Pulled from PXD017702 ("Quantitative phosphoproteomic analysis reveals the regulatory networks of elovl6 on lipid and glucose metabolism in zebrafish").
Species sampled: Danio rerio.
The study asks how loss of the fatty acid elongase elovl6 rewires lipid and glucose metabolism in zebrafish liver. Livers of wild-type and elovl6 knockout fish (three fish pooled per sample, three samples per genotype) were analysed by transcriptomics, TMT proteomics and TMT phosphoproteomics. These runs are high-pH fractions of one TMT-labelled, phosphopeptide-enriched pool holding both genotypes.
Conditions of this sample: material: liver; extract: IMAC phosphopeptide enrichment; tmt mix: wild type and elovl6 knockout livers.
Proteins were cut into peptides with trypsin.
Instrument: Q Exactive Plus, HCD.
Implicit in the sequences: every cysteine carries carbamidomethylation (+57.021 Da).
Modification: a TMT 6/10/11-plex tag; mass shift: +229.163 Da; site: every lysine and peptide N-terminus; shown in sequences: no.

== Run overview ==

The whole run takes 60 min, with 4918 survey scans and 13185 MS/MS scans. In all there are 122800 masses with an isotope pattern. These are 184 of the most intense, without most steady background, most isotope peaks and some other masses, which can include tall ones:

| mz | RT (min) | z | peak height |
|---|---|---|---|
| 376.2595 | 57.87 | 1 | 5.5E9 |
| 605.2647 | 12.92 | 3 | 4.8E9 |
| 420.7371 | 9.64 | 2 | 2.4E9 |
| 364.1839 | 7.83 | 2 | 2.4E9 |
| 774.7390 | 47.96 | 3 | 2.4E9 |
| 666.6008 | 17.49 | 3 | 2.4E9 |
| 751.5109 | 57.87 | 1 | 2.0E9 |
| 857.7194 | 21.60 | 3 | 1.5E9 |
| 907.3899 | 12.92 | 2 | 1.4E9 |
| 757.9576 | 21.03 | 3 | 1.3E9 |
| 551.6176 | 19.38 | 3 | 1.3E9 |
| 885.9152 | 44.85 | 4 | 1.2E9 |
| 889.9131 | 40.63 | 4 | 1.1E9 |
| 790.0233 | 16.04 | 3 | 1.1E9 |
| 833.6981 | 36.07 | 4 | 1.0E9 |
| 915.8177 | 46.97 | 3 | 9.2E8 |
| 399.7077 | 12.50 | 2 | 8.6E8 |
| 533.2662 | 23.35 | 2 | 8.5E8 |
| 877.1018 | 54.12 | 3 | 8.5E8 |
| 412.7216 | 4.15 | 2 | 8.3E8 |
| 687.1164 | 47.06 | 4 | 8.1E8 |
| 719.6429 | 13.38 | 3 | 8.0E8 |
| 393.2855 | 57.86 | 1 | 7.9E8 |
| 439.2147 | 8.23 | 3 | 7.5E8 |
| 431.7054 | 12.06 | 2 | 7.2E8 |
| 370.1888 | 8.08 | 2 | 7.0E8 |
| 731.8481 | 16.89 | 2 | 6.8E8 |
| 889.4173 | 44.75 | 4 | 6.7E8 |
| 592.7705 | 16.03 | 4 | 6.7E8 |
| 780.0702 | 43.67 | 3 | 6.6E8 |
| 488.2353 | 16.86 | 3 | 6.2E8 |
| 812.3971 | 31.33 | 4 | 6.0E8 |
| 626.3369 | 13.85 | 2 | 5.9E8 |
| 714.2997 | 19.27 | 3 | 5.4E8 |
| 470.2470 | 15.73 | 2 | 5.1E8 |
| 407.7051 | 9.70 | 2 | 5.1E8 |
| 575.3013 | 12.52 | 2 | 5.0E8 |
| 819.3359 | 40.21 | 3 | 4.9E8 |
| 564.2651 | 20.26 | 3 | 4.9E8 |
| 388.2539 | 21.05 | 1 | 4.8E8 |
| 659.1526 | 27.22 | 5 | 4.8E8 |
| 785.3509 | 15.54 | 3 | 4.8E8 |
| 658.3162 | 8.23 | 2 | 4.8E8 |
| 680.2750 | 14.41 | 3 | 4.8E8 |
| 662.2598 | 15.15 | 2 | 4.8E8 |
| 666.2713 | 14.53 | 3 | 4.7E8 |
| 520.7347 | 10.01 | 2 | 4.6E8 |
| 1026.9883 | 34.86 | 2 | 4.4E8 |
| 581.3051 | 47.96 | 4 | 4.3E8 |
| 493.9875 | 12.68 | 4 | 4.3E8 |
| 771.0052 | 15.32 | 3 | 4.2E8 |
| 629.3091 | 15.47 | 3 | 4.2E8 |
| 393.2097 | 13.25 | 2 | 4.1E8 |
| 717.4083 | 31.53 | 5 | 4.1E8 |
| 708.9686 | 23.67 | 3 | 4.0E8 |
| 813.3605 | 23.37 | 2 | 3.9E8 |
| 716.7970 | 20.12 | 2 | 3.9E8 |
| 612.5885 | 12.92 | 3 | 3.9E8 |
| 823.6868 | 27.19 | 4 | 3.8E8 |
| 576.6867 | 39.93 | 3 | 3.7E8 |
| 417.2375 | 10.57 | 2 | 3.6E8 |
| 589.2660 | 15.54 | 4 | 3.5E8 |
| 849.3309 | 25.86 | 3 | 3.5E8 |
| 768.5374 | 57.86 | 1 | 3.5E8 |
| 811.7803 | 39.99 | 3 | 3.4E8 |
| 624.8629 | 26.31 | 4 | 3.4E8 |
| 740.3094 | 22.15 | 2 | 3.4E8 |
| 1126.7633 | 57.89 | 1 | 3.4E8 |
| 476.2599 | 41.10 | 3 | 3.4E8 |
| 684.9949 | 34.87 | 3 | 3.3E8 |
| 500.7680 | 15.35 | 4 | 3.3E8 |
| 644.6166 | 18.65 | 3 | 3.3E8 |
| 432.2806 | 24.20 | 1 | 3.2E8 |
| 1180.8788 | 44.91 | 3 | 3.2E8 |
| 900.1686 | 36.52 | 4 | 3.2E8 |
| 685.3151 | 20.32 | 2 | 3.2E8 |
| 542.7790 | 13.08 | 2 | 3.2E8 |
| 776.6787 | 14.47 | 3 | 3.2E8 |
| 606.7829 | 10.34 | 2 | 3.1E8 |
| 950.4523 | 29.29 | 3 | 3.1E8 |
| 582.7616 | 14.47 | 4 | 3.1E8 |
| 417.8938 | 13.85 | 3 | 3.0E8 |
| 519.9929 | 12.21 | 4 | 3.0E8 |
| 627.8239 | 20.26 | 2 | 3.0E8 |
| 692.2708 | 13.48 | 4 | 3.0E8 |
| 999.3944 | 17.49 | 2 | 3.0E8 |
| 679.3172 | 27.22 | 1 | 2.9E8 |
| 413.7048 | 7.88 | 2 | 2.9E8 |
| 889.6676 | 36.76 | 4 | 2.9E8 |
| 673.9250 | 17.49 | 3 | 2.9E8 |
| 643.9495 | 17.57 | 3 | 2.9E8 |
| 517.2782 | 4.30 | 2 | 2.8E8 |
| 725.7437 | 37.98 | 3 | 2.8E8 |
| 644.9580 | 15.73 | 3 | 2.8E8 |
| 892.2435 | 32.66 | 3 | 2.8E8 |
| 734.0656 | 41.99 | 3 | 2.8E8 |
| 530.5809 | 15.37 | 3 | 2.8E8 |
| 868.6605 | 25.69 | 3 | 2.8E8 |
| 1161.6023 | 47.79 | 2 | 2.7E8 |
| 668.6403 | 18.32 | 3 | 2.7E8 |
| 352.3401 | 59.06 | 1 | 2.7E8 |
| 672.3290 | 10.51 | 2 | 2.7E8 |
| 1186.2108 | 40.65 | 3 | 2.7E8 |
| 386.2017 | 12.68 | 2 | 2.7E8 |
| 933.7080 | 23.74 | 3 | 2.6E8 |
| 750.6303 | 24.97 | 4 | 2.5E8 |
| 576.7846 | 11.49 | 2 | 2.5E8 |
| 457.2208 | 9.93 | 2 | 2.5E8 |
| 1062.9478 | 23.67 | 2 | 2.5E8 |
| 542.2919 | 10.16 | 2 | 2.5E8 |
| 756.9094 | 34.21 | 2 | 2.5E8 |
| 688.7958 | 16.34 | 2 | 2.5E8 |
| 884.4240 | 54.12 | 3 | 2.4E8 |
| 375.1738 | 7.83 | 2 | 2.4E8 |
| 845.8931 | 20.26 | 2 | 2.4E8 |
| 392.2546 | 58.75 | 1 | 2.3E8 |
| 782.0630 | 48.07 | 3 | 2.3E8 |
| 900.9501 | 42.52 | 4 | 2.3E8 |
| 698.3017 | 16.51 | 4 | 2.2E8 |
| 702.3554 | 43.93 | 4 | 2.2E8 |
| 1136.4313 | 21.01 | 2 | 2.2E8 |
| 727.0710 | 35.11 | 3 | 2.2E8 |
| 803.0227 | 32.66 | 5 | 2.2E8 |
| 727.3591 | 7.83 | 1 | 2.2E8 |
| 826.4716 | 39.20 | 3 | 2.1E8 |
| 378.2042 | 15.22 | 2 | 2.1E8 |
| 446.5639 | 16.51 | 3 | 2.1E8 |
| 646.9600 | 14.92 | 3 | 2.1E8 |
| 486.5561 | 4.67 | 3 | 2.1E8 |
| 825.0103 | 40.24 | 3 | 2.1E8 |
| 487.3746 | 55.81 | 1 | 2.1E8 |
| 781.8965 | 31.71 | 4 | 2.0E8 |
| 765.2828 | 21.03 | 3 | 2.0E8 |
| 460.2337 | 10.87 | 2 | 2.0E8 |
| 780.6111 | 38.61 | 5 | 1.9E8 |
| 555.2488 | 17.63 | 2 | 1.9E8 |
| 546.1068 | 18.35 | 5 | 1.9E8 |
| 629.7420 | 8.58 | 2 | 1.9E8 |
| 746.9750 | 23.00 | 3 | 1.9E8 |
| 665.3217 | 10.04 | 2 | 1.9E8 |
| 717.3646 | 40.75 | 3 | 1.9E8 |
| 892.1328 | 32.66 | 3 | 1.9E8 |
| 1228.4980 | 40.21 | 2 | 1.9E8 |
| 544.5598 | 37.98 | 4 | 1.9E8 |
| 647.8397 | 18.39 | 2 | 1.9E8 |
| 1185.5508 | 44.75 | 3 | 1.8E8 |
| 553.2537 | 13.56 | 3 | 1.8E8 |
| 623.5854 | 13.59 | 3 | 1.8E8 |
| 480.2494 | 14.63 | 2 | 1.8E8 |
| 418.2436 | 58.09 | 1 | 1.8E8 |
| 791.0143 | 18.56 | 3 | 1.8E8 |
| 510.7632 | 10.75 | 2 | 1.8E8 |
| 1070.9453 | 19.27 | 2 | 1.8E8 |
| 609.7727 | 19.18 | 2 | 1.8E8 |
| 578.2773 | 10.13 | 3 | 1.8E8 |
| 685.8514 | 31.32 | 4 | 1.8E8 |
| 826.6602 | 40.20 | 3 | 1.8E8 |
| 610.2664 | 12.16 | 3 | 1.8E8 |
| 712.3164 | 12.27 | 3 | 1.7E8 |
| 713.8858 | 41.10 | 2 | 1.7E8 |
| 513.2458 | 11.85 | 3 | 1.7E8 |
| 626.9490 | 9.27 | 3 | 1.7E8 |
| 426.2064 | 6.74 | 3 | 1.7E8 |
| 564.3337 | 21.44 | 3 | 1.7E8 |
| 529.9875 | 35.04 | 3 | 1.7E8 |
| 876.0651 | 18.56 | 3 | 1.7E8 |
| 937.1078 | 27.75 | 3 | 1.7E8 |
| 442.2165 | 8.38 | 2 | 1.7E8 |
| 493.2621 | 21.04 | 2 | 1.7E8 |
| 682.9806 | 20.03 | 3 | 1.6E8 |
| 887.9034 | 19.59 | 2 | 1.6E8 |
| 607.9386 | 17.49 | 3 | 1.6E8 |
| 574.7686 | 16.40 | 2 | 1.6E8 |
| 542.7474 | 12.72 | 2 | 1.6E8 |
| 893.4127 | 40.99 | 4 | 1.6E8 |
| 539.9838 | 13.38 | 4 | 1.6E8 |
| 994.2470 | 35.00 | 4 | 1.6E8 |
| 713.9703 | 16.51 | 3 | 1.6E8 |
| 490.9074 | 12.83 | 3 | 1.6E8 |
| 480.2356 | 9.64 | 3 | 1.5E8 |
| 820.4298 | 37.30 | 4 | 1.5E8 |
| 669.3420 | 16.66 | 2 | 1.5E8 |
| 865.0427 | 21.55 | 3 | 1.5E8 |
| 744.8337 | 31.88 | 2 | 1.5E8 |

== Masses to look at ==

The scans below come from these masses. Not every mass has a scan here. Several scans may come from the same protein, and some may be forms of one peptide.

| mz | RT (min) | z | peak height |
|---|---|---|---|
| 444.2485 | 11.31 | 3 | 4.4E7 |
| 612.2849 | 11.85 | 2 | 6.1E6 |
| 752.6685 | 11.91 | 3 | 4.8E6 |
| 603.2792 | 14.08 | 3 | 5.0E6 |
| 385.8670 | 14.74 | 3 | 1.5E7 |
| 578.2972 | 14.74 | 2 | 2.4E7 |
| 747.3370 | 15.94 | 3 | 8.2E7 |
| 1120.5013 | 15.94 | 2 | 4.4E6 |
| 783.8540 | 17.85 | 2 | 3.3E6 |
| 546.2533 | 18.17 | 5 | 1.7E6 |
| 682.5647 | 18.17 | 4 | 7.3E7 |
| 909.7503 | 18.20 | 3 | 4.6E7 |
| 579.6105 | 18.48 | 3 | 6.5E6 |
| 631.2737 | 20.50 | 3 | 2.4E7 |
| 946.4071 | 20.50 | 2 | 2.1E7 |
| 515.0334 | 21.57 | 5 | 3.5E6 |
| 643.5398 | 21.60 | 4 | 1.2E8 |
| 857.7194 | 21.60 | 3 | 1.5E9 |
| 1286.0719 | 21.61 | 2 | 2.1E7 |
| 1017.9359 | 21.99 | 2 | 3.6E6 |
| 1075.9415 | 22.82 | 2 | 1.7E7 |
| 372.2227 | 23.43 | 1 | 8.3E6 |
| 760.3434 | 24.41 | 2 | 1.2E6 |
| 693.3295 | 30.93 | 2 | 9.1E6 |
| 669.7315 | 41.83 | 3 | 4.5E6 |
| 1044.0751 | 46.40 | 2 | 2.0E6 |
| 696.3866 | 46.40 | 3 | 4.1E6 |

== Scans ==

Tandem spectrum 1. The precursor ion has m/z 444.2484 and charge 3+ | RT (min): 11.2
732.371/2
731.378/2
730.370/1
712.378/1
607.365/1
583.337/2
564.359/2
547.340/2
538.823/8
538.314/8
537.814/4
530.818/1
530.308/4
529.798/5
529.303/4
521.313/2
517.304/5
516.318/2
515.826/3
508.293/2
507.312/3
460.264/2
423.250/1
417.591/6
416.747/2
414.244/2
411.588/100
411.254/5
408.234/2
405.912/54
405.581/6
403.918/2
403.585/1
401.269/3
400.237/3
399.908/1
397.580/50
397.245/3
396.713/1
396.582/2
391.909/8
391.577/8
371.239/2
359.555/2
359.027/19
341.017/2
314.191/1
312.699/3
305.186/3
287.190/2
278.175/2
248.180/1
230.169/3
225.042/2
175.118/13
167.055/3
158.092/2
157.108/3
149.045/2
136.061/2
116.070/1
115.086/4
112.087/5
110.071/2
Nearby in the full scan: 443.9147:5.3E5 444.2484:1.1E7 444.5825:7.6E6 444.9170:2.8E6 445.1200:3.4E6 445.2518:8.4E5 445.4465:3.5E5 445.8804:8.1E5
Peptide candidates:
  GPS(+79.97)RPRPVR	40%
Peaks accounted for: {"112.087": "immonium R-NH3", "157.108": "y1-H2O", "158.092": "y1-NH3", "175.118": "y1", "230.169": "intact tag", "287.190": "b1", "305.186": "b4-H3PO4++", "312.699": "y5++", "371.239": "y3", "411.588": "precursor-H3PO4+++", "507.312": "int. RPRP", "607.365": "y5-NH3"}

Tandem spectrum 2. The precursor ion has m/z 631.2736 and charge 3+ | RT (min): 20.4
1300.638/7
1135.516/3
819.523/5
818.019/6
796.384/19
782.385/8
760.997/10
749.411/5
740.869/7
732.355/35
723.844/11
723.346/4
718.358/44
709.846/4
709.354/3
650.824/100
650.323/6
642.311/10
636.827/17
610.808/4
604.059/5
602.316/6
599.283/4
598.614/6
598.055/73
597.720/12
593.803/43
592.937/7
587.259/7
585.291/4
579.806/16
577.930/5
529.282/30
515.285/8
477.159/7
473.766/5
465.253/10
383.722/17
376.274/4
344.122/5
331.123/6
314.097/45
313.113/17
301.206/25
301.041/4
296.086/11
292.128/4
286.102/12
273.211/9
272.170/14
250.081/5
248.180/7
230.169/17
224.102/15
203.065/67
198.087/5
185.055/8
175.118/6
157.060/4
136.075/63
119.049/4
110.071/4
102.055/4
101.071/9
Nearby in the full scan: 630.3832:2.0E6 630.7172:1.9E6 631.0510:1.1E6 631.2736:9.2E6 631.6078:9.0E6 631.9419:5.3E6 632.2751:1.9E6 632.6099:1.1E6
Peptide candidates:
  APPRDYQENYQS(+79.97)D	99%
Peaks accounted for: {"101.071": "immonium Q", "102.055": "immonium E", "136.075": "immonium Y", "203.065": "y2-H3PO4", "230.169": "intact tag", "273.211": "a1", "292.128": "int. YQ", "301.041": "y2", "301.206": "b1", "331.123": "y3-H3PO4", "383.722": "b5++", "465.253": "b6++", "529.282": "b7++", "585.291": "b8-NH3++", "593.803": "b8++", "598.614": "precursor-H3PO4+++", "642.311": "b9-NH3++", "650.824": "b9++", "723.346": "b10-H2O++", "723.844": "b10-NH3++", "732.355": "b10++", "749.411": "b5-NH3", "796.384": "b11++", "1300.638": "b9"}

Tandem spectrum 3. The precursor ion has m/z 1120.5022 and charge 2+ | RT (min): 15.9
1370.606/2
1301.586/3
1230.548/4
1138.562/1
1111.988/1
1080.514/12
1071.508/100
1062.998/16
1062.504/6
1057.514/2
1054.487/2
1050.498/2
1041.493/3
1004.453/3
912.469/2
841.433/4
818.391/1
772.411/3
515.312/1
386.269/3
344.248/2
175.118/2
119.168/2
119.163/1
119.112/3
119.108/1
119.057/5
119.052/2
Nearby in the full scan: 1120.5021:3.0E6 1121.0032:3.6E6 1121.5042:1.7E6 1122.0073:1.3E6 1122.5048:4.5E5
Peptide candidates:
  REGAES(+79.97)APEGEMQQQQR	99%
Peaks accounted for: {"175.118": "y1", "386.269": "b1", "515.312": "b2", "772.411": "b5", "818.391": "y6", "841.433": "b6-H3PO4", "912.469": "b7-H3PO4", "1004.453": "y8", "1071.508": "precursor-H3PO4++", "1111.988": "precursor-NH3++", "1138.562": "b9-H3PO4", "1230.548": "y10", "1301.586": "y11", "1370.606": "y12-H3PO4"}

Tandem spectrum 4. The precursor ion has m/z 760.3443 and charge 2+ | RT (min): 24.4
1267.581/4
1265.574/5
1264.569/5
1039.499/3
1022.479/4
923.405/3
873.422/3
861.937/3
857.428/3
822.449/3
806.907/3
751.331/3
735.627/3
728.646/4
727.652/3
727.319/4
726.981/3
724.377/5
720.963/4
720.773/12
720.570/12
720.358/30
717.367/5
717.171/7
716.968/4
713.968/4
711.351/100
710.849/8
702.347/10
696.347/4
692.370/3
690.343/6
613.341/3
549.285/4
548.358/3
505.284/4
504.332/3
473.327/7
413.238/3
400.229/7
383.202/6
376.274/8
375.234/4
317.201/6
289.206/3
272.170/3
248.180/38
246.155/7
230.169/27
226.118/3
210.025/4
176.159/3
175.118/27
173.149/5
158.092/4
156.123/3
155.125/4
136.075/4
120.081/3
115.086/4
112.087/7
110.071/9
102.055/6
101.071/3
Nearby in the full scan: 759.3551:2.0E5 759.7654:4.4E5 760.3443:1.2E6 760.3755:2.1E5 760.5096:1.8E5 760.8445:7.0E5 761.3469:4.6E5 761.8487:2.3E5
Peptide candidates:
  SYS(+79.97)MENVPQR	95%
Peaks accounted for: {"101.071": "immonium Q", "102.055": "immonium E", "112.087": "immonium R-NH3", "136.075": "immonium Y", "158.092": "y1-NH3", "175.118": "y1", "230.169": "intact tag", "289.206": "a1", "317.201": "b1", "383.202": "y3-NH3", "400.229": "y3", "549.285": "b3-H3PO4", "613.341": "y5", "711.351": "precursor-H3PO4++", "724.377": "y6-H2O", "751.331": "precursor-H2O++", "873.422": "y7", "923.405": "b6-H3PO4", "1022.479": "b7-H3PO4"}

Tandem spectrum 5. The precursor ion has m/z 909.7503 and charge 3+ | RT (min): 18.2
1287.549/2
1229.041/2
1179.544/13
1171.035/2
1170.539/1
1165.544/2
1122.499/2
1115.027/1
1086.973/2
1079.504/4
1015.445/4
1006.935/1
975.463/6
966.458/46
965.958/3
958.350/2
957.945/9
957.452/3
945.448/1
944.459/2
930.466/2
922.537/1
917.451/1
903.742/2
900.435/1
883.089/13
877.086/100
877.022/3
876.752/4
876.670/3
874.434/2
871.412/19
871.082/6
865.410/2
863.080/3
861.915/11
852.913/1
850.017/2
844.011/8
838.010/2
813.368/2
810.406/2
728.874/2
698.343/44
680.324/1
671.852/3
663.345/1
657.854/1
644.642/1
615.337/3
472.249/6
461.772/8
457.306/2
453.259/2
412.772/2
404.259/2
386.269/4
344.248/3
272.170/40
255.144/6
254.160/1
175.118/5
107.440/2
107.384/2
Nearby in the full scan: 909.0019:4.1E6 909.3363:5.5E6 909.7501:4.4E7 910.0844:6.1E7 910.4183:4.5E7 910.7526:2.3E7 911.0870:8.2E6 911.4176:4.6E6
Peptide candidates:
  RAPPRDYQENYQS(+79.97)DPEAEPR	99%
Peaks accounted for: {"175.118": "y1", "254.160": "y2-H2O", "255.144": "y2-NH3", "272.170": "y2", "386.269": "b1", "404.259": "b5++", "453.259": "b6-NH3++", "457.306": "b2", "461.772": "b6++", "472.249": "y4", "663.345": "b9-NH3++", "671.852": "b9++", "698.343": "y6", "728.874": "b10++", "810.406": "b11++", "813.368": "y7", "874.434": "b12++", "877.086": "precursor-H3PO4+++", "903.742": "precursor-H2O+++", "922.537": "b6", "966.458": "b14-H3PO4++", "1006.935": "b14-NH3++", "1015.445": "b14++", "1079.504": "b16-H3PO4++", "1086.973": "y18-H3PO4++", "1115.027": "b17-H3PO4++", "1122.499": "y19-H3PO4++", "1179.544": "b18-H3PO4++", "1287.549": "y11-H3PO4"}

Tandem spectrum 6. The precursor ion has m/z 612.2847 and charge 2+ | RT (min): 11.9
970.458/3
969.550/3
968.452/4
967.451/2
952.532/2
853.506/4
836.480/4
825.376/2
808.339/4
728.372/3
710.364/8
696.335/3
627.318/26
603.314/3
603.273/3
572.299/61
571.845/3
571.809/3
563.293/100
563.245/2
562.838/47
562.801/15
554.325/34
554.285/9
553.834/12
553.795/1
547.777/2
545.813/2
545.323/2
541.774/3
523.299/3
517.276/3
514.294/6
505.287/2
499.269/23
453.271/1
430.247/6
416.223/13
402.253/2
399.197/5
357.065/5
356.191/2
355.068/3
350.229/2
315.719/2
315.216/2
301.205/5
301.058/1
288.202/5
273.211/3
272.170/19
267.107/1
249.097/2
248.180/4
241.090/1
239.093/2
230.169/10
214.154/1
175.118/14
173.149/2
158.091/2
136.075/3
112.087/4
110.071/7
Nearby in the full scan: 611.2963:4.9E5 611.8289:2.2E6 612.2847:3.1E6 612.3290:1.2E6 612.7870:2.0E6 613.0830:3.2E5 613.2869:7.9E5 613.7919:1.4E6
Peptide candidates:
  AES(+79.97)PNPGSR	99%
Peaks accounted for: {"112.087": "immonium R-NH3", "158.091": "y1-NH3", "175.118": "y1", "230.169": "intact tag", "273.211": "a1", "301.205": "b1", "399.197": "y4-NH3", "402.253": "a2", "416.223": "y4", "430.247": "b2", "499.269": "b3-H3PO4", "563.293": "precursor-H3PO4++", "603.273": "precursor-H2O++", "627.318": "y6", "696.335": "y7-H3PO4", "710.364": "b5-H3PO4", "808.339": "b5", "825.376": "y8-H3PO4"}

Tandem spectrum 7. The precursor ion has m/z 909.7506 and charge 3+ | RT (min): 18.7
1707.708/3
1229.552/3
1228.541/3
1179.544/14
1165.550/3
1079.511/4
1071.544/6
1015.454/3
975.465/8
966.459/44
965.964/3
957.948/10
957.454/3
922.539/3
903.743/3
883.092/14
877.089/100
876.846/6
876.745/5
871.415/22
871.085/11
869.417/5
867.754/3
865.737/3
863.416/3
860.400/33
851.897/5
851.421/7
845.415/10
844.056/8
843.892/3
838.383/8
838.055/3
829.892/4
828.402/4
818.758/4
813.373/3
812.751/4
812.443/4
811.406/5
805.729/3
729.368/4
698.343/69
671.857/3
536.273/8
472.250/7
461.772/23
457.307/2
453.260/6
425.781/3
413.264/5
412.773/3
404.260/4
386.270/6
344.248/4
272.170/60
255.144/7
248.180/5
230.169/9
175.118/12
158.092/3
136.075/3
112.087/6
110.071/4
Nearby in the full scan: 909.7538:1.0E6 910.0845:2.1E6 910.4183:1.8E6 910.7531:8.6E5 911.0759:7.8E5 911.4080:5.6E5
Same precursor as scan 5. Shared peaks include scan 5's b6++, b9++, b14++, y1, y2, y4, y6 and y7.
Peptide candidates:
  RAPPRDYQENYQS(+79.97)DPEAEPR	99%
Peaks accounted for: {"112.087": "immonium R-NH3", "136.075": "immonium Y", "158.092": "y1-NH3", "175.118": "y1", "230.169": "intact tag", "255.144": "y2-NH3", "272.170": "y2", "386.270": "b1", "404.260": "b5++", "453.260": "b6-NH3++", "457.307": "b2", "461.772": "b6++", "472.250": "y4", "671.857": "b9++", "698.343": "y6", "813.373": "y7", "877.089": "precursor-H3PO4+++", "903.743": "precursor-H2O+++", "922.539": "b6", "966.459": "b14-H3PO4++", "1015.454": "b14++", "1079.511": "b16-H3PO4++", "1179.544": "b18-H3PO4++", "1228.541": "b18++", "1707.708": "y14-H3PO4"}

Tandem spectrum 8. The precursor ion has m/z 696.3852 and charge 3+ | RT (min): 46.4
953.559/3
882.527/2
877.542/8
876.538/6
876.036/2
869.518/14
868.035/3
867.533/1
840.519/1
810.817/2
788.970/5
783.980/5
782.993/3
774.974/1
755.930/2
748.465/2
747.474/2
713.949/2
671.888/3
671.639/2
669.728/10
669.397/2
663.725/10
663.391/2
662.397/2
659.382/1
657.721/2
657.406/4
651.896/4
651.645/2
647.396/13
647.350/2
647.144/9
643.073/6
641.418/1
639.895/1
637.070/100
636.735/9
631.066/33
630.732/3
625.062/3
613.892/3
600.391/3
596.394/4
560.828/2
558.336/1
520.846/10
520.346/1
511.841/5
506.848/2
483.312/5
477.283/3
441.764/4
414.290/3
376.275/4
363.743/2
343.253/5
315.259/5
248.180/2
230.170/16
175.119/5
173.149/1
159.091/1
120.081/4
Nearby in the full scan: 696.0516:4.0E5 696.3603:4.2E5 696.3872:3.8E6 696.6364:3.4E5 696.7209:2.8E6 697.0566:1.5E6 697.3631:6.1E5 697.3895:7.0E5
Peptide candidates:
  IAS(+79.97)IS(+79.97)KPLTAAAVAR	99%
Peaks accounted for: {"175.119": "y1", "230.170": "intact tag", "315.259": "a1", "343.253": "b1", "414.290": "b2", "483.312": "b3-H3PO4", "558.336": "y6", "560.828": "b6-H3PO4++", "596.394": "b4-H3PO4", "613.892": "y10++", "659.382": "y7", "663.725": "precursor-H3PO4+++", "869.518": "y9"}

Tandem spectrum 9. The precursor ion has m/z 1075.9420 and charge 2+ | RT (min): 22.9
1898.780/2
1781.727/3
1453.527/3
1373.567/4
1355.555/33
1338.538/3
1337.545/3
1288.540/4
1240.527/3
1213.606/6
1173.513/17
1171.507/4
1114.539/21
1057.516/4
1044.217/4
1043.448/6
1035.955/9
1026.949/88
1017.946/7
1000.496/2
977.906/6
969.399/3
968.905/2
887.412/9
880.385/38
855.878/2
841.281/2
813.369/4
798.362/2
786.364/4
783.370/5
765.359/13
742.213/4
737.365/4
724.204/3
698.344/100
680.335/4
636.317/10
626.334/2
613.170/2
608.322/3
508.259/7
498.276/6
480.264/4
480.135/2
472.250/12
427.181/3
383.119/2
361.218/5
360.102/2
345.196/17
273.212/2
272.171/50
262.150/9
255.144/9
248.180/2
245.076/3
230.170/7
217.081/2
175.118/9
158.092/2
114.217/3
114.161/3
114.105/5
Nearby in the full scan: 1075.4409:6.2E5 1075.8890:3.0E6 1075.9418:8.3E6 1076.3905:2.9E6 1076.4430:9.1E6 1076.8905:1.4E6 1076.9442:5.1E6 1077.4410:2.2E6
Against scan 5, this peptide measures about 576.36 Da lighter. Shared peaks include scan 5's y1, y2, y4, y6 and y7.
Peptide candidates:
  DYQEN(+0.98)Y(+79.97)QSDPEAEPR	85%
Peaks accounted for: {"158.092": "y1-NH3", "175.118": "y1", "217.081": "int. EN(+0.98)-CO", "230.170": "intact tag", "245.076": "int. EN(+0.98)", "255.144": "y2-NH3", "272.171": "y2", "345.196": "b1", "427.181": "int. PEAE", "472.250": "y4", "480.264": "a2", "508.259": "b2", "608.322": "a3", "636.317": "b3", "680.335": "y6-H2O", "698.344": "y6", "737.365": "a4", "765.359": "b4", "813.369": "y7", "880.385": "b5", "1026.949": "precursor-H3PO4++", "1453.527": "b9"}

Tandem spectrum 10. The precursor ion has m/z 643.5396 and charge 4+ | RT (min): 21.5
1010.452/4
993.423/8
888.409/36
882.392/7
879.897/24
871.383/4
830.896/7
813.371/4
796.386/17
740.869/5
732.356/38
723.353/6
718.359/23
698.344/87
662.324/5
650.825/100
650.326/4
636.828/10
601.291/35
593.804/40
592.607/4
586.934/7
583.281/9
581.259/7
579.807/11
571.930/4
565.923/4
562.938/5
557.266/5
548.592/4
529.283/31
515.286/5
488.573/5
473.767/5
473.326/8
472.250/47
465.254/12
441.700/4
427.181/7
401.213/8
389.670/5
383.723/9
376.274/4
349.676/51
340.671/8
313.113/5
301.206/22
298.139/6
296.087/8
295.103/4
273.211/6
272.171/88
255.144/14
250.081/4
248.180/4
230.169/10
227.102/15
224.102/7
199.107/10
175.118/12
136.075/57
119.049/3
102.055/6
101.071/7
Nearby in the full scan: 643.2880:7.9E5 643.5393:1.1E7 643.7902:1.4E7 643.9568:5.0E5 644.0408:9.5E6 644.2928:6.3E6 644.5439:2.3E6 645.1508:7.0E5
Compared with scan 5, this peptide measures about 156.10 Da lighter. Recurring here: scan 5's y1, y2, y4, y6 and y7. Shifted by that mass, divided by the ion's charge: that scan's b2 to 301.206 (b1 here), b6++ to 383.723 (b5++ here), b9++ to 593.804 (b8++ here), b10++ to 650.825 (b9++ here), b11++ to 732.356 (b10++ here).
Peptide candidates:
  APPRDYQENYQS(+79.97)DPEAEPR	99%
Peaks accounted for: {"101.071": "immonium Q", "102.055": "immonium E", "136.075": "immonium Y", "175.118": "y1", "199.107": "int. PE-CO", "227.102": "int. PE", "230.169": "intact tag", "255.144": "y2-NH3", "272.171": "y2", "273.211": "a1", "298.139": "int. PEA", "301.206": "b1", "340.671": "y6-H2O++", "349.676": "y6++", "383.723": "b5++", "401.213": "y3", "427.181": "int. PEAE", "441.700": "y8-H3PO4++", "465.254": "b6++", "472.250": "y4", "529.283": "b7++", "583.281": "y5-H2O", "593.804": "b8++", "601.291": "y5", "650.825": "b9++", "698.344": "y6", "723.353": "b10-H2O++", "732.356": "b10++", "796.386": "b11++", "813.371": "y7", "830.896": "b12-H3PO4++", "882.392": "y8-H3PO4", "888.409": "b13-H3PO4++", "1010.452": "y9-H3PO4"}

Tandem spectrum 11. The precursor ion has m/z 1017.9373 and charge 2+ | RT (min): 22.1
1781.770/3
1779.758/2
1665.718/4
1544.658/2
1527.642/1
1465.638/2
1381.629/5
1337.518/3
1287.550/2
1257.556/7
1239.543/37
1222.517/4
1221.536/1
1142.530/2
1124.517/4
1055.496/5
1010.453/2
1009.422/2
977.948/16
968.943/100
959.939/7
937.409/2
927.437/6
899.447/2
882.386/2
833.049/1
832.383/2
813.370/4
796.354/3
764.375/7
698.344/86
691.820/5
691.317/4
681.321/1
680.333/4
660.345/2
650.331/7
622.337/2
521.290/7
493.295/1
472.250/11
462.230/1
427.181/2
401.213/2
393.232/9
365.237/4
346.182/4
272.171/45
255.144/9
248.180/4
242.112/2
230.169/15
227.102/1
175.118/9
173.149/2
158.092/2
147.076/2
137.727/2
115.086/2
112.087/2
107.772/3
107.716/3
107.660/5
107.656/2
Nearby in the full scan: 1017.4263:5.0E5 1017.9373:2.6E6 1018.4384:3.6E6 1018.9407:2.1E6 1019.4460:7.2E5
Against scan 10, the neutral mass is about 536.27 Da lighter. Recurring here: that scan's y1, y2, y3, y4, y6 and y7.
Peptide candidates:
  YQENYQS(+79.97)DPEAEPR	99%
Peaks accounted for: {"112.087": "immonium R-NH3", "158.092": "y1-NH3", "175.118": "y1", "227.102": "int. PE", "230.169": "intact tag", "255.144": "y2-NH3", "272.171": "y2", "365.237": "a1", "393.232": "b1", "401.213": "y3", "427.181": "int. PEAE", "472.250": "y4", "493.295": "a2", "521.290": "b2", "622.337": "a3", "650.331": "b3", "680.333": "y6-H2O", "681.321": "y6-NH3", "698.344": "y6", "764.375": "b4", "813.370": "y7", "882.386": "y8-H3PO4", "899.447": "a5", "927.437": "b5", "968.943": "precursor-H3PO4++", "1009.422": "precursor-NH3++", "1010.453": "y9-H3PO4", "1055.496": "b6", "1124.517": "b7-H3PO4", "1239.543": "b8-H3PO4", "1287.550": "y11-H3PO4", "1337.518": "b8", "1465.638": "b10-H3PO4", "1544.658": "y13-H3PO4", "1665.718": "b12-H3PO4"}

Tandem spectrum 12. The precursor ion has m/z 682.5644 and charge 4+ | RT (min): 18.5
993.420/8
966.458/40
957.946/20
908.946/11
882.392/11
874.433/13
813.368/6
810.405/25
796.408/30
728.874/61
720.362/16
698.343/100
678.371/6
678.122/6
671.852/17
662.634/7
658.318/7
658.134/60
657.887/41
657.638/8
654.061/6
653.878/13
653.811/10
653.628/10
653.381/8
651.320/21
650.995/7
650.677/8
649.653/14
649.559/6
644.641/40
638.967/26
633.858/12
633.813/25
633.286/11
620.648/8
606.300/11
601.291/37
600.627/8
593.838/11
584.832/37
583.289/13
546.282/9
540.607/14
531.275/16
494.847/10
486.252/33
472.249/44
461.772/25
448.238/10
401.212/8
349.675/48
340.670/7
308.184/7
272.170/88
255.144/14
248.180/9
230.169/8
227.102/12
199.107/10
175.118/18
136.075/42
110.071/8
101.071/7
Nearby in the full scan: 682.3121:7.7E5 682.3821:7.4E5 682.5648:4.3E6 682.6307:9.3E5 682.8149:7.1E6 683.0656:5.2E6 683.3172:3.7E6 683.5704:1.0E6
The same neutral mass as scan 5, at another charge and at about the same time. Shared peaks include that scan's b10++, b11++, b12++, y1, y2, y4, y6 and y7.
Peptide candidates:
  RAPPRDYQENYQS(+79.97)DPEAEPR	99%
Peaks accounted for: {"101.071": "immonium Q", "136.075": "immonium Y", "175.118": "y1", "199.107": "int. PE-CO", "227.102": "int. PE", "230.169": "intact tag", "255.144": "y2-NH3", "272.170": "y2", "308.184": "b6+++", "340.670": "y6-H2O++", "349.675": "y6++", "401.212": "y3", "448.238": "b9+++", "461.772": "b6++", "472.249": "y4", "486.252": "b10+++", "540.607": "b11+++", "583.289": "b12+++", "601.291": "y5", "671.852": "b9++", "698.343": "y6", "720.362": "b10-NH3++", "728.874": "b10++", "810.405": "b11++", "813.368": "y7", "874.433": "b12++", "882.392": "y8-H3PO4", "908.946": "b13-H3PO4++", "966.458": "b14-H3PO4++"}

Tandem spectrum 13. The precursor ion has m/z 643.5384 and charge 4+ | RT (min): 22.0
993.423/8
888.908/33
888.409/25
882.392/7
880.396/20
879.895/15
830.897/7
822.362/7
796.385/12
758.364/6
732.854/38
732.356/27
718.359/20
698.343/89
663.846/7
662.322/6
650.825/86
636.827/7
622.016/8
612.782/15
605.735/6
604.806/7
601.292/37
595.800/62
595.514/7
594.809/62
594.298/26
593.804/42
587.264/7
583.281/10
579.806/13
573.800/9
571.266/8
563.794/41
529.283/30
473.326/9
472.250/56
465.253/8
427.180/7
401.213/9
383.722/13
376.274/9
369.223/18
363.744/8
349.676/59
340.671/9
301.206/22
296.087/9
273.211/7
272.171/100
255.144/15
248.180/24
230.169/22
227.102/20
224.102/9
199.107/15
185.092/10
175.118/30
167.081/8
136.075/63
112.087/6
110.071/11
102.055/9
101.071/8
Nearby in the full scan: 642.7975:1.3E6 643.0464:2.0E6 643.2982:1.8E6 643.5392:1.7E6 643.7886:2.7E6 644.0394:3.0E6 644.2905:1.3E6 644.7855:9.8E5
Same precursor as scan 10. Recurring here: scan 10's b11++, y1, y2, y3, y4, y5, y6 and y6++.
Peptide candidates:
  APPRDYQENYQS(+79.97)DPEAEPR	99%
Peaks accounted for: {"101.071": "immonium Q", "102.055": "immonium E", "112.087": "immonium R-NH3", "136.075": "immonium Y", "175.118": "y1", "199.107": "int. PE-CO", "227.102": "int. PE", "230.169": "intact tag", "255.144": "y2-NH3", "272.171": "y2", "273.211": "a1", "301.206": "b1", "340.671": "y6-H2O++", "349.676": "y6++", "383.722": "b5++", "401.213": "y3", "427.180": "int. PEAE", "465.253": "b6++", "472.250": "y4", "529.283": "b7++", "583.281": "y5-H2O", "587.264": "y10-H3PO4++", "593.804": "b8++", "601.292": "y5", "650.825": "b9++", "698.343": "y6", "732.356": "b10++", "732.854": "b10++ iso1", "796.385": "b11++", "830.897": "b12-H3PO4++", "882.392": "y8-H3PO4", "888.409": "b13-H3PO4++", "888.908": "b13-H3PO4++ iso1"}

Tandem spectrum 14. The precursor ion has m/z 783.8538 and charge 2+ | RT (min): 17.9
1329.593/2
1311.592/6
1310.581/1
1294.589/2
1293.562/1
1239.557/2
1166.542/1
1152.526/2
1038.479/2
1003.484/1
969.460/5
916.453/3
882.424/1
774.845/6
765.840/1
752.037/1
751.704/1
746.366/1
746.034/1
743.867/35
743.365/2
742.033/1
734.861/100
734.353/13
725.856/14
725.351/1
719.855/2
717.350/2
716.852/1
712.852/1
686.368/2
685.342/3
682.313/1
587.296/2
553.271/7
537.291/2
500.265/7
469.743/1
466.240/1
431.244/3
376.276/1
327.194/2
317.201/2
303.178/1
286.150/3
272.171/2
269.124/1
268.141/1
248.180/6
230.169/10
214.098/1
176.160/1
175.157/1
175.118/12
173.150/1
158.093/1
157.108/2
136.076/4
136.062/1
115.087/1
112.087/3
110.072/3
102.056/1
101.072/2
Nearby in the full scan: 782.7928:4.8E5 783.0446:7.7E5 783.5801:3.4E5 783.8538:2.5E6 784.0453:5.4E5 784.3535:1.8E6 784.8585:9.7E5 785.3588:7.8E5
Peptide candidates:
  SNS(+79.97)SVTESYQR	99%
Peaks accounted for: {"101.072": "immonium Q", "102.056": "immonium E", "112.087": "immonium R-NH3", "136.076": "immonium Y", "157.108": "y1-H2O", "158.093": "y1-NH3", "175.118": "y1", "230.169": "intact tag", "286.150": "y2-NH3", "303.178": "y2", "317.201": "b1", "431.244": "b2", "466.240": "y3", "500.265": "b3-H3PO4", "553.271": "y4", "587.296": "b4-H3PO4", "682.313": "y5", "686.368": "b5-H3PO4", "734.861": "precursor-H3PO4++", "774.845": "precursor-H2O++", "882.424": "y7", "916.453": "b7-H3PO4", "969.460": "y8", "1003.484": "b8-H3PO4", "1038.479": "y9-H3PO4", "1152.526": "y10-H3PO4", "1166.542": "b9-H3PO4"}

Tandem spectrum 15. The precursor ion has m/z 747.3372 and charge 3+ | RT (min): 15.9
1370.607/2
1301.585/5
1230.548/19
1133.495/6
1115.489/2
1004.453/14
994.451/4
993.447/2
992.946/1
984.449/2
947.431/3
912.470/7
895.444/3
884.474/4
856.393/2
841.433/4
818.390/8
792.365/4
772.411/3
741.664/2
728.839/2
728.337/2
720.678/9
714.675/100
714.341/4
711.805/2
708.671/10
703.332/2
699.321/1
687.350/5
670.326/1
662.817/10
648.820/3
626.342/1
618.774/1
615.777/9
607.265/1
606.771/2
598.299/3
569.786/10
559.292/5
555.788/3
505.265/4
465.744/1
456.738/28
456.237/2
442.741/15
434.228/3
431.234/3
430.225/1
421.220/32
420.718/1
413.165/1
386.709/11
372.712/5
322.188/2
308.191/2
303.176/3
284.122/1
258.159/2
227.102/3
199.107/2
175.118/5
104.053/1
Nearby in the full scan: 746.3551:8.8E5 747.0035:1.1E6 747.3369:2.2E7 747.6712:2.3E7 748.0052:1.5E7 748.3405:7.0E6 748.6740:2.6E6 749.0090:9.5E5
The same neutral mass as scan 3, at another charge and at about the same time. The peaks in common include that scan's b5, y1, y6, y8, y10 and y11.
Peptide candidates:
  REGAES(+79.97)APEGEMQQQQR	99%
Peaks accounted for: {"104.053": "immonium M", "175.118": "y1", "199.107": "int. PE-CO", "227.102": "int. PE", "258.159": "b2++", "284.122": "int. PEG", "303.176": "y2", "322.188": "b4++", "386.709": "b5++", "413.165": "int. PEGE", "421.220": "b6-H3PO4++", "431.234": "y3", "456.738": "b7-H3PO4++", "505.265": "b8-H3PO4++", "559.292": "y4", "569.786": "b9-H3PO4++", "598.299": "b10-H3PO4++", "606.771": "y10-H2O++", "607.265": "y10-NH3++", "615.777": "y10++", "618.774": "b9++", "626.342": "b4-NH3", "662.817": "b11-H3PO4++", "670.326": "y5-NH3", "687.350": "y5", "711.805": "b11++", "714.675": "precursor-H3PO4+++", "728.337": "b12-H3PO4++", "728.839": "b12-H3PO4++ iso1", "741.664": "precursor-NH3+++", "772.411": "b5", "792.365": "b13-H3PO4++", "818.390": "y6", "841.433": "b6-H3PO4", "856.393": "b14-H3PO4++", "912.470": "b7-H3PO4", "947.431": "y7", "984.449": "b16-H3PO4++", "1004.453": "y8", "1115.489": "y9-H2O", "1133.495": "y9", "1230.548": "y10", "1301.585": "y11", "1370.607": "y12-H3PO4"}

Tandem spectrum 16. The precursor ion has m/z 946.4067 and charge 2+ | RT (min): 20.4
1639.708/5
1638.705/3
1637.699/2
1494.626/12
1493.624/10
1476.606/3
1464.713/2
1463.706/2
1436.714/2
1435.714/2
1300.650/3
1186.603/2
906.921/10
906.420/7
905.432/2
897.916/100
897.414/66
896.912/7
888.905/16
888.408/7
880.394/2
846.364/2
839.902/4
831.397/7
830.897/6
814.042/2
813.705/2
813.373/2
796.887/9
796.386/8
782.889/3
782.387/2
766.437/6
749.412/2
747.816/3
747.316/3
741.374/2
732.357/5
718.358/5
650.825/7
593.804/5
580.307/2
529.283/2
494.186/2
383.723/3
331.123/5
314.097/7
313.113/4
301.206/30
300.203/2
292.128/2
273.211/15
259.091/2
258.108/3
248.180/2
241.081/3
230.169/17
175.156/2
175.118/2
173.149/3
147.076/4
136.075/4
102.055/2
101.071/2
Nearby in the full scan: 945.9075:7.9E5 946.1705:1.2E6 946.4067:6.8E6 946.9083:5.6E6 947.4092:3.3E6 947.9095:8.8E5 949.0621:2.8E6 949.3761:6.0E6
Same neutral mass as scan 2, in a different charge state and at about the same time. The peaks in common include scan 2's b1, b7++, b8++, b9, b9++, b10++ and b11++.
Peptide candidates:
  APPRDYQENYQS(+79.97)D	99%
Peaks accounted for: {"101.071": "immonium Q", "102.055": "immonium E", "136.075": "immonium Y", "230.169": "intact tag", "273.211": "a1", "301.206": "b1", "331.123": "y3-H3PO4", "494.186": "y4-H3PO4", "529.283": "b7++", "593.804": "b8++", "650.825": "b9++", "732.357": "b10++", "747.316": "y12-H3PO4++", "747.816": "y12-H3PO4++ iso1", "749.412": "b5-NH3", "766.437": "b5", "796.386": "b11++", "796.887": "b11++ iso1", "830.897": "b12-H3PO4++", "831.397": "b12-H3PO4++ iso1", "897.414": "precursor-H3PO4++", "897.916": "precursor-H3PO4++ iso1", "1186.603": "b8", "1300.650": "b9", "1435.714": "a10", "1436.714": "a10 iso1", "1463.706": "b10", "1464.713": "b10 iso1", "1493.624": "y12-H3PO4", "1494.626": "y12-H3PO4 iso1"}

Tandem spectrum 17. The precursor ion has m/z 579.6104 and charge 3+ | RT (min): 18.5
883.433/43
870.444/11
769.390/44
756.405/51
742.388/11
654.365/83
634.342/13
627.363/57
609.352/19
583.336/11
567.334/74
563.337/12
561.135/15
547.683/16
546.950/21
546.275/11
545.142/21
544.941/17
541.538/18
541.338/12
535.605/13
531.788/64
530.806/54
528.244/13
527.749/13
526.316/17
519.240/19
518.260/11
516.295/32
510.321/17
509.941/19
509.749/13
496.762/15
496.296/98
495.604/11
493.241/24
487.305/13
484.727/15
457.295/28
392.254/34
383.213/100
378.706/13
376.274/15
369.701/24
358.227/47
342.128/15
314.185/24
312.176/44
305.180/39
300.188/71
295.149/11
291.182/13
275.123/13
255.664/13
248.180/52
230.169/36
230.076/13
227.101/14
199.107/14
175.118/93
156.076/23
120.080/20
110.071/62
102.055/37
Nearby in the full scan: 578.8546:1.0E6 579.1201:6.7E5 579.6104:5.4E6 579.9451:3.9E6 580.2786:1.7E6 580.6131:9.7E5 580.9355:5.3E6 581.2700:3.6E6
Peptide candidates:
  QVS(+79.97)TENDSALAHR	85%
  QVST(+79.97)ENDSALAHR	15%
Fragments explained for the first candidate: {"102.055": "immonium E", "110.071": "immonium H", "175.118": "y1", "230.076": "int. ND", "230.169": "intact tag", "295.149": "y2-NH3", "312.176": "y2", "358.227": "b1", "383.213": "y3", "457.295": "b2", "496.296": "y4", "526.316": "b3-H3PO4", "546.950": "precursor-H3PO4+++", "567.334": "y5", "627.363": "b4-H3PO4", "654.365": "y6", "756.405": "b5-H3PO4", "769.390": "y7", "870.444": "b6-H3PO4", "883.433": "y8"}

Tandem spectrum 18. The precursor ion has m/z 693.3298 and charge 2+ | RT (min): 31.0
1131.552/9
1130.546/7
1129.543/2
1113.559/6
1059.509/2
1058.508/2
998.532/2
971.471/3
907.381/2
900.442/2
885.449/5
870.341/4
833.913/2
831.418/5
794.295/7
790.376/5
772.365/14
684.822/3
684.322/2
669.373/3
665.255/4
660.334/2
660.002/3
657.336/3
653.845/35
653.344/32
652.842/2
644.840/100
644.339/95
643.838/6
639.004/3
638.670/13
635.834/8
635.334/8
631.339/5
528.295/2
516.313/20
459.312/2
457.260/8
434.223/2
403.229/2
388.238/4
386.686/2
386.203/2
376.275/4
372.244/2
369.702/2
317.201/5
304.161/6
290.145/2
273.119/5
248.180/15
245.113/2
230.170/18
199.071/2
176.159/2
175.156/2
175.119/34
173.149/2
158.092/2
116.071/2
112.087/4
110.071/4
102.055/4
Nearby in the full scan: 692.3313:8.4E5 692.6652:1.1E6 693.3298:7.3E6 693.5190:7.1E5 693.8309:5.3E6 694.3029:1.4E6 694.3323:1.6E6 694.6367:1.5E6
Peptide candidates:
  SAS(+79.97)AEDLLDR	99%
Peaks accounted for: {"102.055": "immonium E", "112.087": "immonium R-NH3", "158.092": "y1-NH3", "175.119": "y1", "230.170": "intact tag", "273.119": "y2-NH3", "290.145": "y2", "317.201": "b1", "386.203": "y3-NH3", "388.238": "b2", "403.229": "y3", "457.260": "b3-H3PO4", "516.313": "y4", "528.295": "b4-H3PO4", "631.339": "y5", "644.339": "precursor-H3PO4++", "644.840": "precursor-H3PO4++ iso1", "657.336": "b5-H3PO4", "684.322": "precursor-H2O++", "684.822": "precursor-H2O++ iso1", "772.365": "b6-H3PO4", "831.418": "y7", "870.341": "b6", "885.449": "b7-H3PO4", "900.442": "y8-H3PO4", "971.471": "y9-H3PO4", "998.532": "b8-H3PO4", "1113.559": "b9-H3PO4"}

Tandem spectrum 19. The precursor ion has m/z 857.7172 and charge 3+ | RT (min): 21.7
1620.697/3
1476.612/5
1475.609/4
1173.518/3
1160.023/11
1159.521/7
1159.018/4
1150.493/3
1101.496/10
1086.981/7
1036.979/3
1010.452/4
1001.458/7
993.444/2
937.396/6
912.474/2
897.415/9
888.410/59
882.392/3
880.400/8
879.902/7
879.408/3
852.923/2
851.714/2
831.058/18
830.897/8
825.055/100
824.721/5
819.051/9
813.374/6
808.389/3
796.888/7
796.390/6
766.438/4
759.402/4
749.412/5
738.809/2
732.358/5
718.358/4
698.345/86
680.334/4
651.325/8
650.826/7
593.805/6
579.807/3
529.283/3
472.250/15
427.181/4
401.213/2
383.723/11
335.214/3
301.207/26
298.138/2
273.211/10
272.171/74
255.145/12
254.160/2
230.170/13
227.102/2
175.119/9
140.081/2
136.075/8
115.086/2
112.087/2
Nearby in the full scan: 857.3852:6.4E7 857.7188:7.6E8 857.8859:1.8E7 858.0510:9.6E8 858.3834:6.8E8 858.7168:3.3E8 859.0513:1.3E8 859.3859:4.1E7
Same neutral mass as scan 10, in a different charge state and at about the same time. Recurring here: that scan's b10++, b11++, y1, y2, y3, y4, y6 and y7.
Peptide candidates:
  APPRDYQENYQS(+79.97)DPEAEPR	99%
Peaks accounted for: {"112.087": "immonium R-NH3", "136.075": "immonium Y", "175.119": "y1", "227.102": "int. PE", "230.170": "intact tag", "254.160": "y2-H2O", "255.145": "y2-NH3", "272.171": "y2", "273.211": "a1", "298.138": "int. PEA", "301.207": "b1", "383.723": "b5++", "401.213": "y3", "427.181": "int. PEAE", "472.250": "y4", "529.283": "b7++", "593.805": "b8++", "650.826": "b9++", "651.325": "b9++ iso1", "680.334": "y6-H2O", "698.345": "y6", "732.358": "b10++", "749.412": "b5-NH3", "766.438": "b5", "796.390": "b11++", "796.888": "b11++ iso1", "813.374": "y7", "825.055": "precursor-H3PO4+++", "830.897": "b12-H3PO4++", "851.714": "precursor-H2O+++", "882.392": "y8-H3PO4", "888.410": "b13-H3PO4++", "912.474": "b6-NH3", "937.396": "b13++", "1001.458": "b15-H3PO4++", "1010.452": "y9-H3PO4", "1036.979": "b16-H3PO4++", "1086.981": "y18-H3PO4++", "1101.496": "b17-H3PO4++", "1150.493": "b17++", "1173.518": "y10-H3PO4"}

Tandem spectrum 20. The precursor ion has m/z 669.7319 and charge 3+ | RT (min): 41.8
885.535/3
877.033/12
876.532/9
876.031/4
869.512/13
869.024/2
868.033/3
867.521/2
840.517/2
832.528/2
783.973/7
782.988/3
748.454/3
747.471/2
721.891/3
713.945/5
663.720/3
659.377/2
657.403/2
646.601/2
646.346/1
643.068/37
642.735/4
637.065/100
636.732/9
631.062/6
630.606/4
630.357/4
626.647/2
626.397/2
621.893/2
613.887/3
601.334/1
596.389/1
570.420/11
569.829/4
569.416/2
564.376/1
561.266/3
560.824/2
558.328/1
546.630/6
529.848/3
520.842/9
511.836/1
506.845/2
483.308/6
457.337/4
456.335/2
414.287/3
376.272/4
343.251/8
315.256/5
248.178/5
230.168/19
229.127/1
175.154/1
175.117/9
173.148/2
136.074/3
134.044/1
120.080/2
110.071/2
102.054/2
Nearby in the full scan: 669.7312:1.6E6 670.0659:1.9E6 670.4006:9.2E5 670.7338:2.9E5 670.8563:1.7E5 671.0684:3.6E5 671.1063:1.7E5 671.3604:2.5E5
Compared with scan 8, the neutral mass is about 79.96 Da lighter. Recurring here: that scan's b1, b2, y1, y6, y7, y9 and y10++.
Peptide candidates:
  IAS(+79.97)ISKPLTAAAVAR	99%
Peaks accounted for: {"175.117": "y1", "229.127": "y2-NH3", "230.168": "intact tag", "315.256": "a1", "343.251": "b1", "414.287": "b2", "483.308": "b3-H3PO4", "520.842": "b6-H3PO4++", "558.328": "y6", "560.824": "b6-H2O++", "569.829": "b6++", "596.389": "b4-H3PO4", "613.887": "y10++", "637.065": "precursor-H3PO4+++", "657.403": "y11++", "659.377": "y7", "663.720": "precursor-H2O+++", "713.945": "y12++", "747.471": "b11-H3PO4++", "748.454": "y13-H3PO4++", "782.988": "b12-H3PO4++", "783.973": "y14-H3PO4++", "832.528": "b13-H3PO4++", "868.033": "b14-H3PO4++", "869.512": "y9"}

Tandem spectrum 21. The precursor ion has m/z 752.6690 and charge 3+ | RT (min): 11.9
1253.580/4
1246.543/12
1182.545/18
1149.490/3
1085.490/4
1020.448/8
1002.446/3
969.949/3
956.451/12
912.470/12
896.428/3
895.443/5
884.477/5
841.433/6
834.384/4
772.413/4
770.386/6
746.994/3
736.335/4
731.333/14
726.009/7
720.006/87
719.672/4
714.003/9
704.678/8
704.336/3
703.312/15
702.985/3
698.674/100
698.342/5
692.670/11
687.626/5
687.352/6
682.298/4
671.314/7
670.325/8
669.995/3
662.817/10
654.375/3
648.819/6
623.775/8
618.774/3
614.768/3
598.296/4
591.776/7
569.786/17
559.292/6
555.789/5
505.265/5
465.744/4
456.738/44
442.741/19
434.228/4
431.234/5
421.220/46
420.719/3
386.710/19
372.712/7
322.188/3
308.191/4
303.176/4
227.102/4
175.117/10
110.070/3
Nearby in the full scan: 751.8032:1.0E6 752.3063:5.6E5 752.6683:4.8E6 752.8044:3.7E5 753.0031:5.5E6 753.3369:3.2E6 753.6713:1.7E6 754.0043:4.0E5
Against scan 3, this peptide measures about 16.00 Da heavier. Shared peaks include that scan's b5 and y1. Shifted by that mass: scan 3's y6 to 834.384, y8 to 1020.448, y10 to 1246.543.
Peptide candidates:
  REGAES(+79.97)APEGEM(+15.99)QQQQR	99%
Peaks accounted for: {"175.117": "y1", "227.102": "int. PE", "303.176": "y2", "322.188": "b4++", "386.710": "b5++", "421.220": "b6-H3PO4++", "431.234": "y3", "456.738": "b7-H3PO4++", "505.265": "b8-H3PO4++", "559.292": "y4", "569.786": "b9-H3PO4++", "591.776": "y10-CH4SO++", "598.296": "b10-H3PO4++", "614.768": "y10-H2O++", "618.774": "b9++", "623.775": "y10++", "662.817": "b11-H3PO4++", "670.325": "y5-NH3", "687.352": "y5", "720.006": "precursor-H3PO4+++", "731.333": "precursor-CH4SO+++", "736.335": "b12-H3PO4++", "746.994": "precursor-NH3+++", "770.386": "y6-CH4SO", "772.413": "b5", "834.384": "y6", "841.433": "b6-H3PO4", "912.470": "b7-H3PO4", "956.451": "y8-CH4SO", "1002.446": "y8-H2O", "1020.448": "y8", "1085.490": "y9-CH4SO", "1149.490": "y9", "1182.545": "y10-CH4SO", "1246.543": "y10", "1253.580": "y11-CH4SO"}

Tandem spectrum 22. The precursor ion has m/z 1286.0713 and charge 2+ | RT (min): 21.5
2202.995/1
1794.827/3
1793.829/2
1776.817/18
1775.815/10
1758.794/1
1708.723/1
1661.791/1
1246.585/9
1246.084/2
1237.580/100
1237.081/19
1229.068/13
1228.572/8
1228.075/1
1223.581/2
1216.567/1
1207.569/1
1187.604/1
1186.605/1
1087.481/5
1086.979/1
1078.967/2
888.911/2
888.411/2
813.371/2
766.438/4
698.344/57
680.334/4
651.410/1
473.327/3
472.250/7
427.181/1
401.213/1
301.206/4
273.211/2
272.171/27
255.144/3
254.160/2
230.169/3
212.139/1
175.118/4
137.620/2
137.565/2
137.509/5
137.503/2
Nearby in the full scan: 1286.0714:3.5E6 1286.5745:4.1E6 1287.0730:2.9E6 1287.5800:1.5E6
The same neutral mass as scan 10, at another charge and at about the same time. Shared peaks include that scan's b1, y1, y2, y3, y4, y6 and y7.
Peptide candidates:
  APPRDYQENYQS(+79.97)DPEAEPR	99%
Peaks accounted for: {"175.118": "y1", "230.169": "intact tag", "254.160": "y2-H2O", "255.144": "y2-NH3", "272.171": "y2", "273.211": "a1", "301.206": "b1", "401.213": "y3", "427.181": "int. PEAE", "472.250": "y4", "651.410": "b4", "680.334": "y6-H2O", "698.344": "y6", "766.438": "b5", "813.371": "y7", "888.411": "b13-H3PO4++", "888.911": "b13-H3PO4++ iso1", "1086.979": "y18-H3PO4++", "1186.605": "b8", "1187.604": "b8 iso1", "1237.081": "precursor-H3PO4++", "1775.815": "b13-H3PO4", "1776.817": "b13-H3PO4 iso1"}

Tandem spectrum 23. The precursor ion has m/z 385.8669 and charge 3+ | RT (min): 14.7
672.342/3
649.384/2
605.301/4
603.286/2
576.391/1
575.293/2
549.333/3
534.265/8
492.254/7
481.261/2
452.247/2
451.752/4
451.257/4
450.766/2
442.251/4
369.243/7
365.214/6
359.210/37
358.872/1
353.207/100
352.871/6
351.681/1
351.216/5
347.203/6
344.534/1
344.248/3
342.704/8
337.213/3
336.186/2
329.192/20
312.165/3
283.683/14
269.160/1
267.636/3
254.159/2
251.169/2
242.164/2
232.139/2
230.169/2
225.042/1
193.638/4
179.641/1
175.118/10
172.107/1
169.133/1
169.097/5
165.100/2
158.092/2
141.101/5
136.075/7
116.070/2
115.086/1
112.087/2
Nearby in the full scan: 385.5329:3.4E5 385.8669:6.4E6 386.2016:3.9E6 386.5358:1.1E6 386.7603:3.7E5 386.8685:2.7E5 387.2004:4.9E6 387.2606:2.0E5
Peptide candidates:
  RPT(+79.97)YPGR	99%
Peaks accounted for: {"112.087": "immonium R-NH3", "136.075": "immonium Y", "158.092": "y1-NH3", "165.100": "y3++", "175.118": "y1", "193.638": "b1++", "230.169": "intact tag", "232.139": "y2", "242.164": "b2++", "283.683": "b3-H3PO4++", "312.165": "y3-NH3", "329.192": "y3", "353.207": "precursor-H3PO4+++", "365.214": "b4-H3PO4++", "442.251": "b6-H3PO4++", "492.254": "y4", "575.293": "y5-H3PO4", "672.342": "y6-H3PO4"}

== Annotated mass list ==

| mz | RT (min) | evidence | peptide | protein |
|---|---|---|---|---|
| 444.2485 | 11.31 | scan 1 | GPS(+79.97)RPRPVR (only a guess) | ybx1, if the peptide is right |
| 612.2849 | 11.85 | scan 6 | AES(+79.97)PNPGSR | mycbp2 |
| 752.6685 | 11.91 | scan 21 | REGAES(+79.97)APEGEM(+15.99)QQQQR | ybx1 |
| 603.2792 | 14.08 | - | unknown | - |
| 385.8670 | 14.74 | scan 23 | RPT(+79.97)YPGR | ybx1 |
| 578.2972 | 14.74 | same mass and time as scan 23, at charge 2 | RPT(+79.97)YPGR | ybx1 |
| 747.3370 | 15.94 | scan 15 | REGAES(+79.97)APEGEMQQQQR | ybx1 |
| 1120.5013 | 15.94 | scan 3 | REGAES(+79.97)APEGEMQQQQR | ybx1 |
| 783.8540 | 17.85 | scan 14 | SNS(+79.97)SVTESYQR | shroom3 |
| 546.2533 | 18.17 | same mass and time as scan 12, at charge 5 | RAPPRDYQENYQS(+79.97)DPEAEPR | ybx1 |
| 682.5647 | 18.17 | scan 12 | RAPPRDYQENYQS(+79.97)DPEAEPR | ybx1 |
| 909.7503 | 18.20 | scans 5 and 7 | RAPPRDYQENYQS(+79.97)DPEAEPR | ybx1 |
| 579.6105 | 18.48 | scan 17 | QVS(+79.97)TENDSALAHR (site uncertain) | mycbp2 |
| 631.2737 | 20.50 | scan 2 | APPRDYQENYQS(+79.97)D | ybx1 |
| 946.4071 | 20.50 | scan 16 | APPRDYQENYQS(+79.97)D | ybx1 |
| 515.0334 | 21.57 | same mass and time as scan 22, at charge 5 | APPRDYQENYQS(+79.97)DPEAEPR | ybx1 |
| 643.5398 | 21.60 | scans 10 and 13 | APPRDYQENYQS(+79.97)DPEAEPR | ybx1 |
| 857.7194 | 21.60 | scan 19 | APPRDYQENYQS(+79.97)DPEAEPR | ybx1 |
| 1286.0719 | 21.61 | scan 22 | APPRDYQENYQS(+79.97)DPEAEPR | ybx1 |
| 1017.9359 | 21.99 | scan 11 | YQENYQS(+79.97)DPEAEPR | ybx1 |
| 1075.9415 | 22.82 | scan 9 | DYQEN(+0.98)Y(+79.97)QSDPEAEPR | ybx1 |
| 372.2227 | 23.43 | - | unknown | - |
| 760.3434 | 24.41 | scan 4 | SYS(+79.97)MENVPQR | shroom3 |
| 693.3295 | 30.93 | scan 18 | SAS(+79.97)AEDLLDR | shroom3 |
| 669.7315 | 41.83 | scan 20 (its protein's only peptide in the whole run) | IAS(+79.97)ISKPLTAAAVAR | lactb (rests on one peptide) |
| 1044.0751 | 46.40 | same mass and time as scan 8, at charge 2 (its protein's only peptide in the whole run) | IAS(+79.97)IS(+79.97)KPLTAAAVAR | lactb (rests on one peptide) |
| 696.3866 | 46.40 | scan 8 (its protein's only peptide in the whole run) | IAS(+79.97)IS(+79.97)KPLTAAAVAR | lactb (rests on one peptide) |

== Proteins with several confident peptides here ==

- Scans 2, 3, 5, 7, 9, 10, 11, 12, 13, 15, 16, 19, 21, 22 and 23: 7 peptides of Y-box-binding protein 1 (ybx1, B5DE31). These scans cover residues 132-151 and 154-177 of its 310 residues. Scan 1 may belong here too.
- Scans 4, 14 and 18: 3 peptides of Protein Shroom3 isoform X1 (shroom3, A0AC58I7X0). These scans cover residues 269-278, 758-768 and 1139-1148 of its 1762 residues.
- Scans 6 and 17: 2 peptides of E3 ubiquitin-protein ligase MYCBP2 (mycbp2, F1RD40). These scans cover residues 1607-1619 and 2712-2720 of its 4574 residues.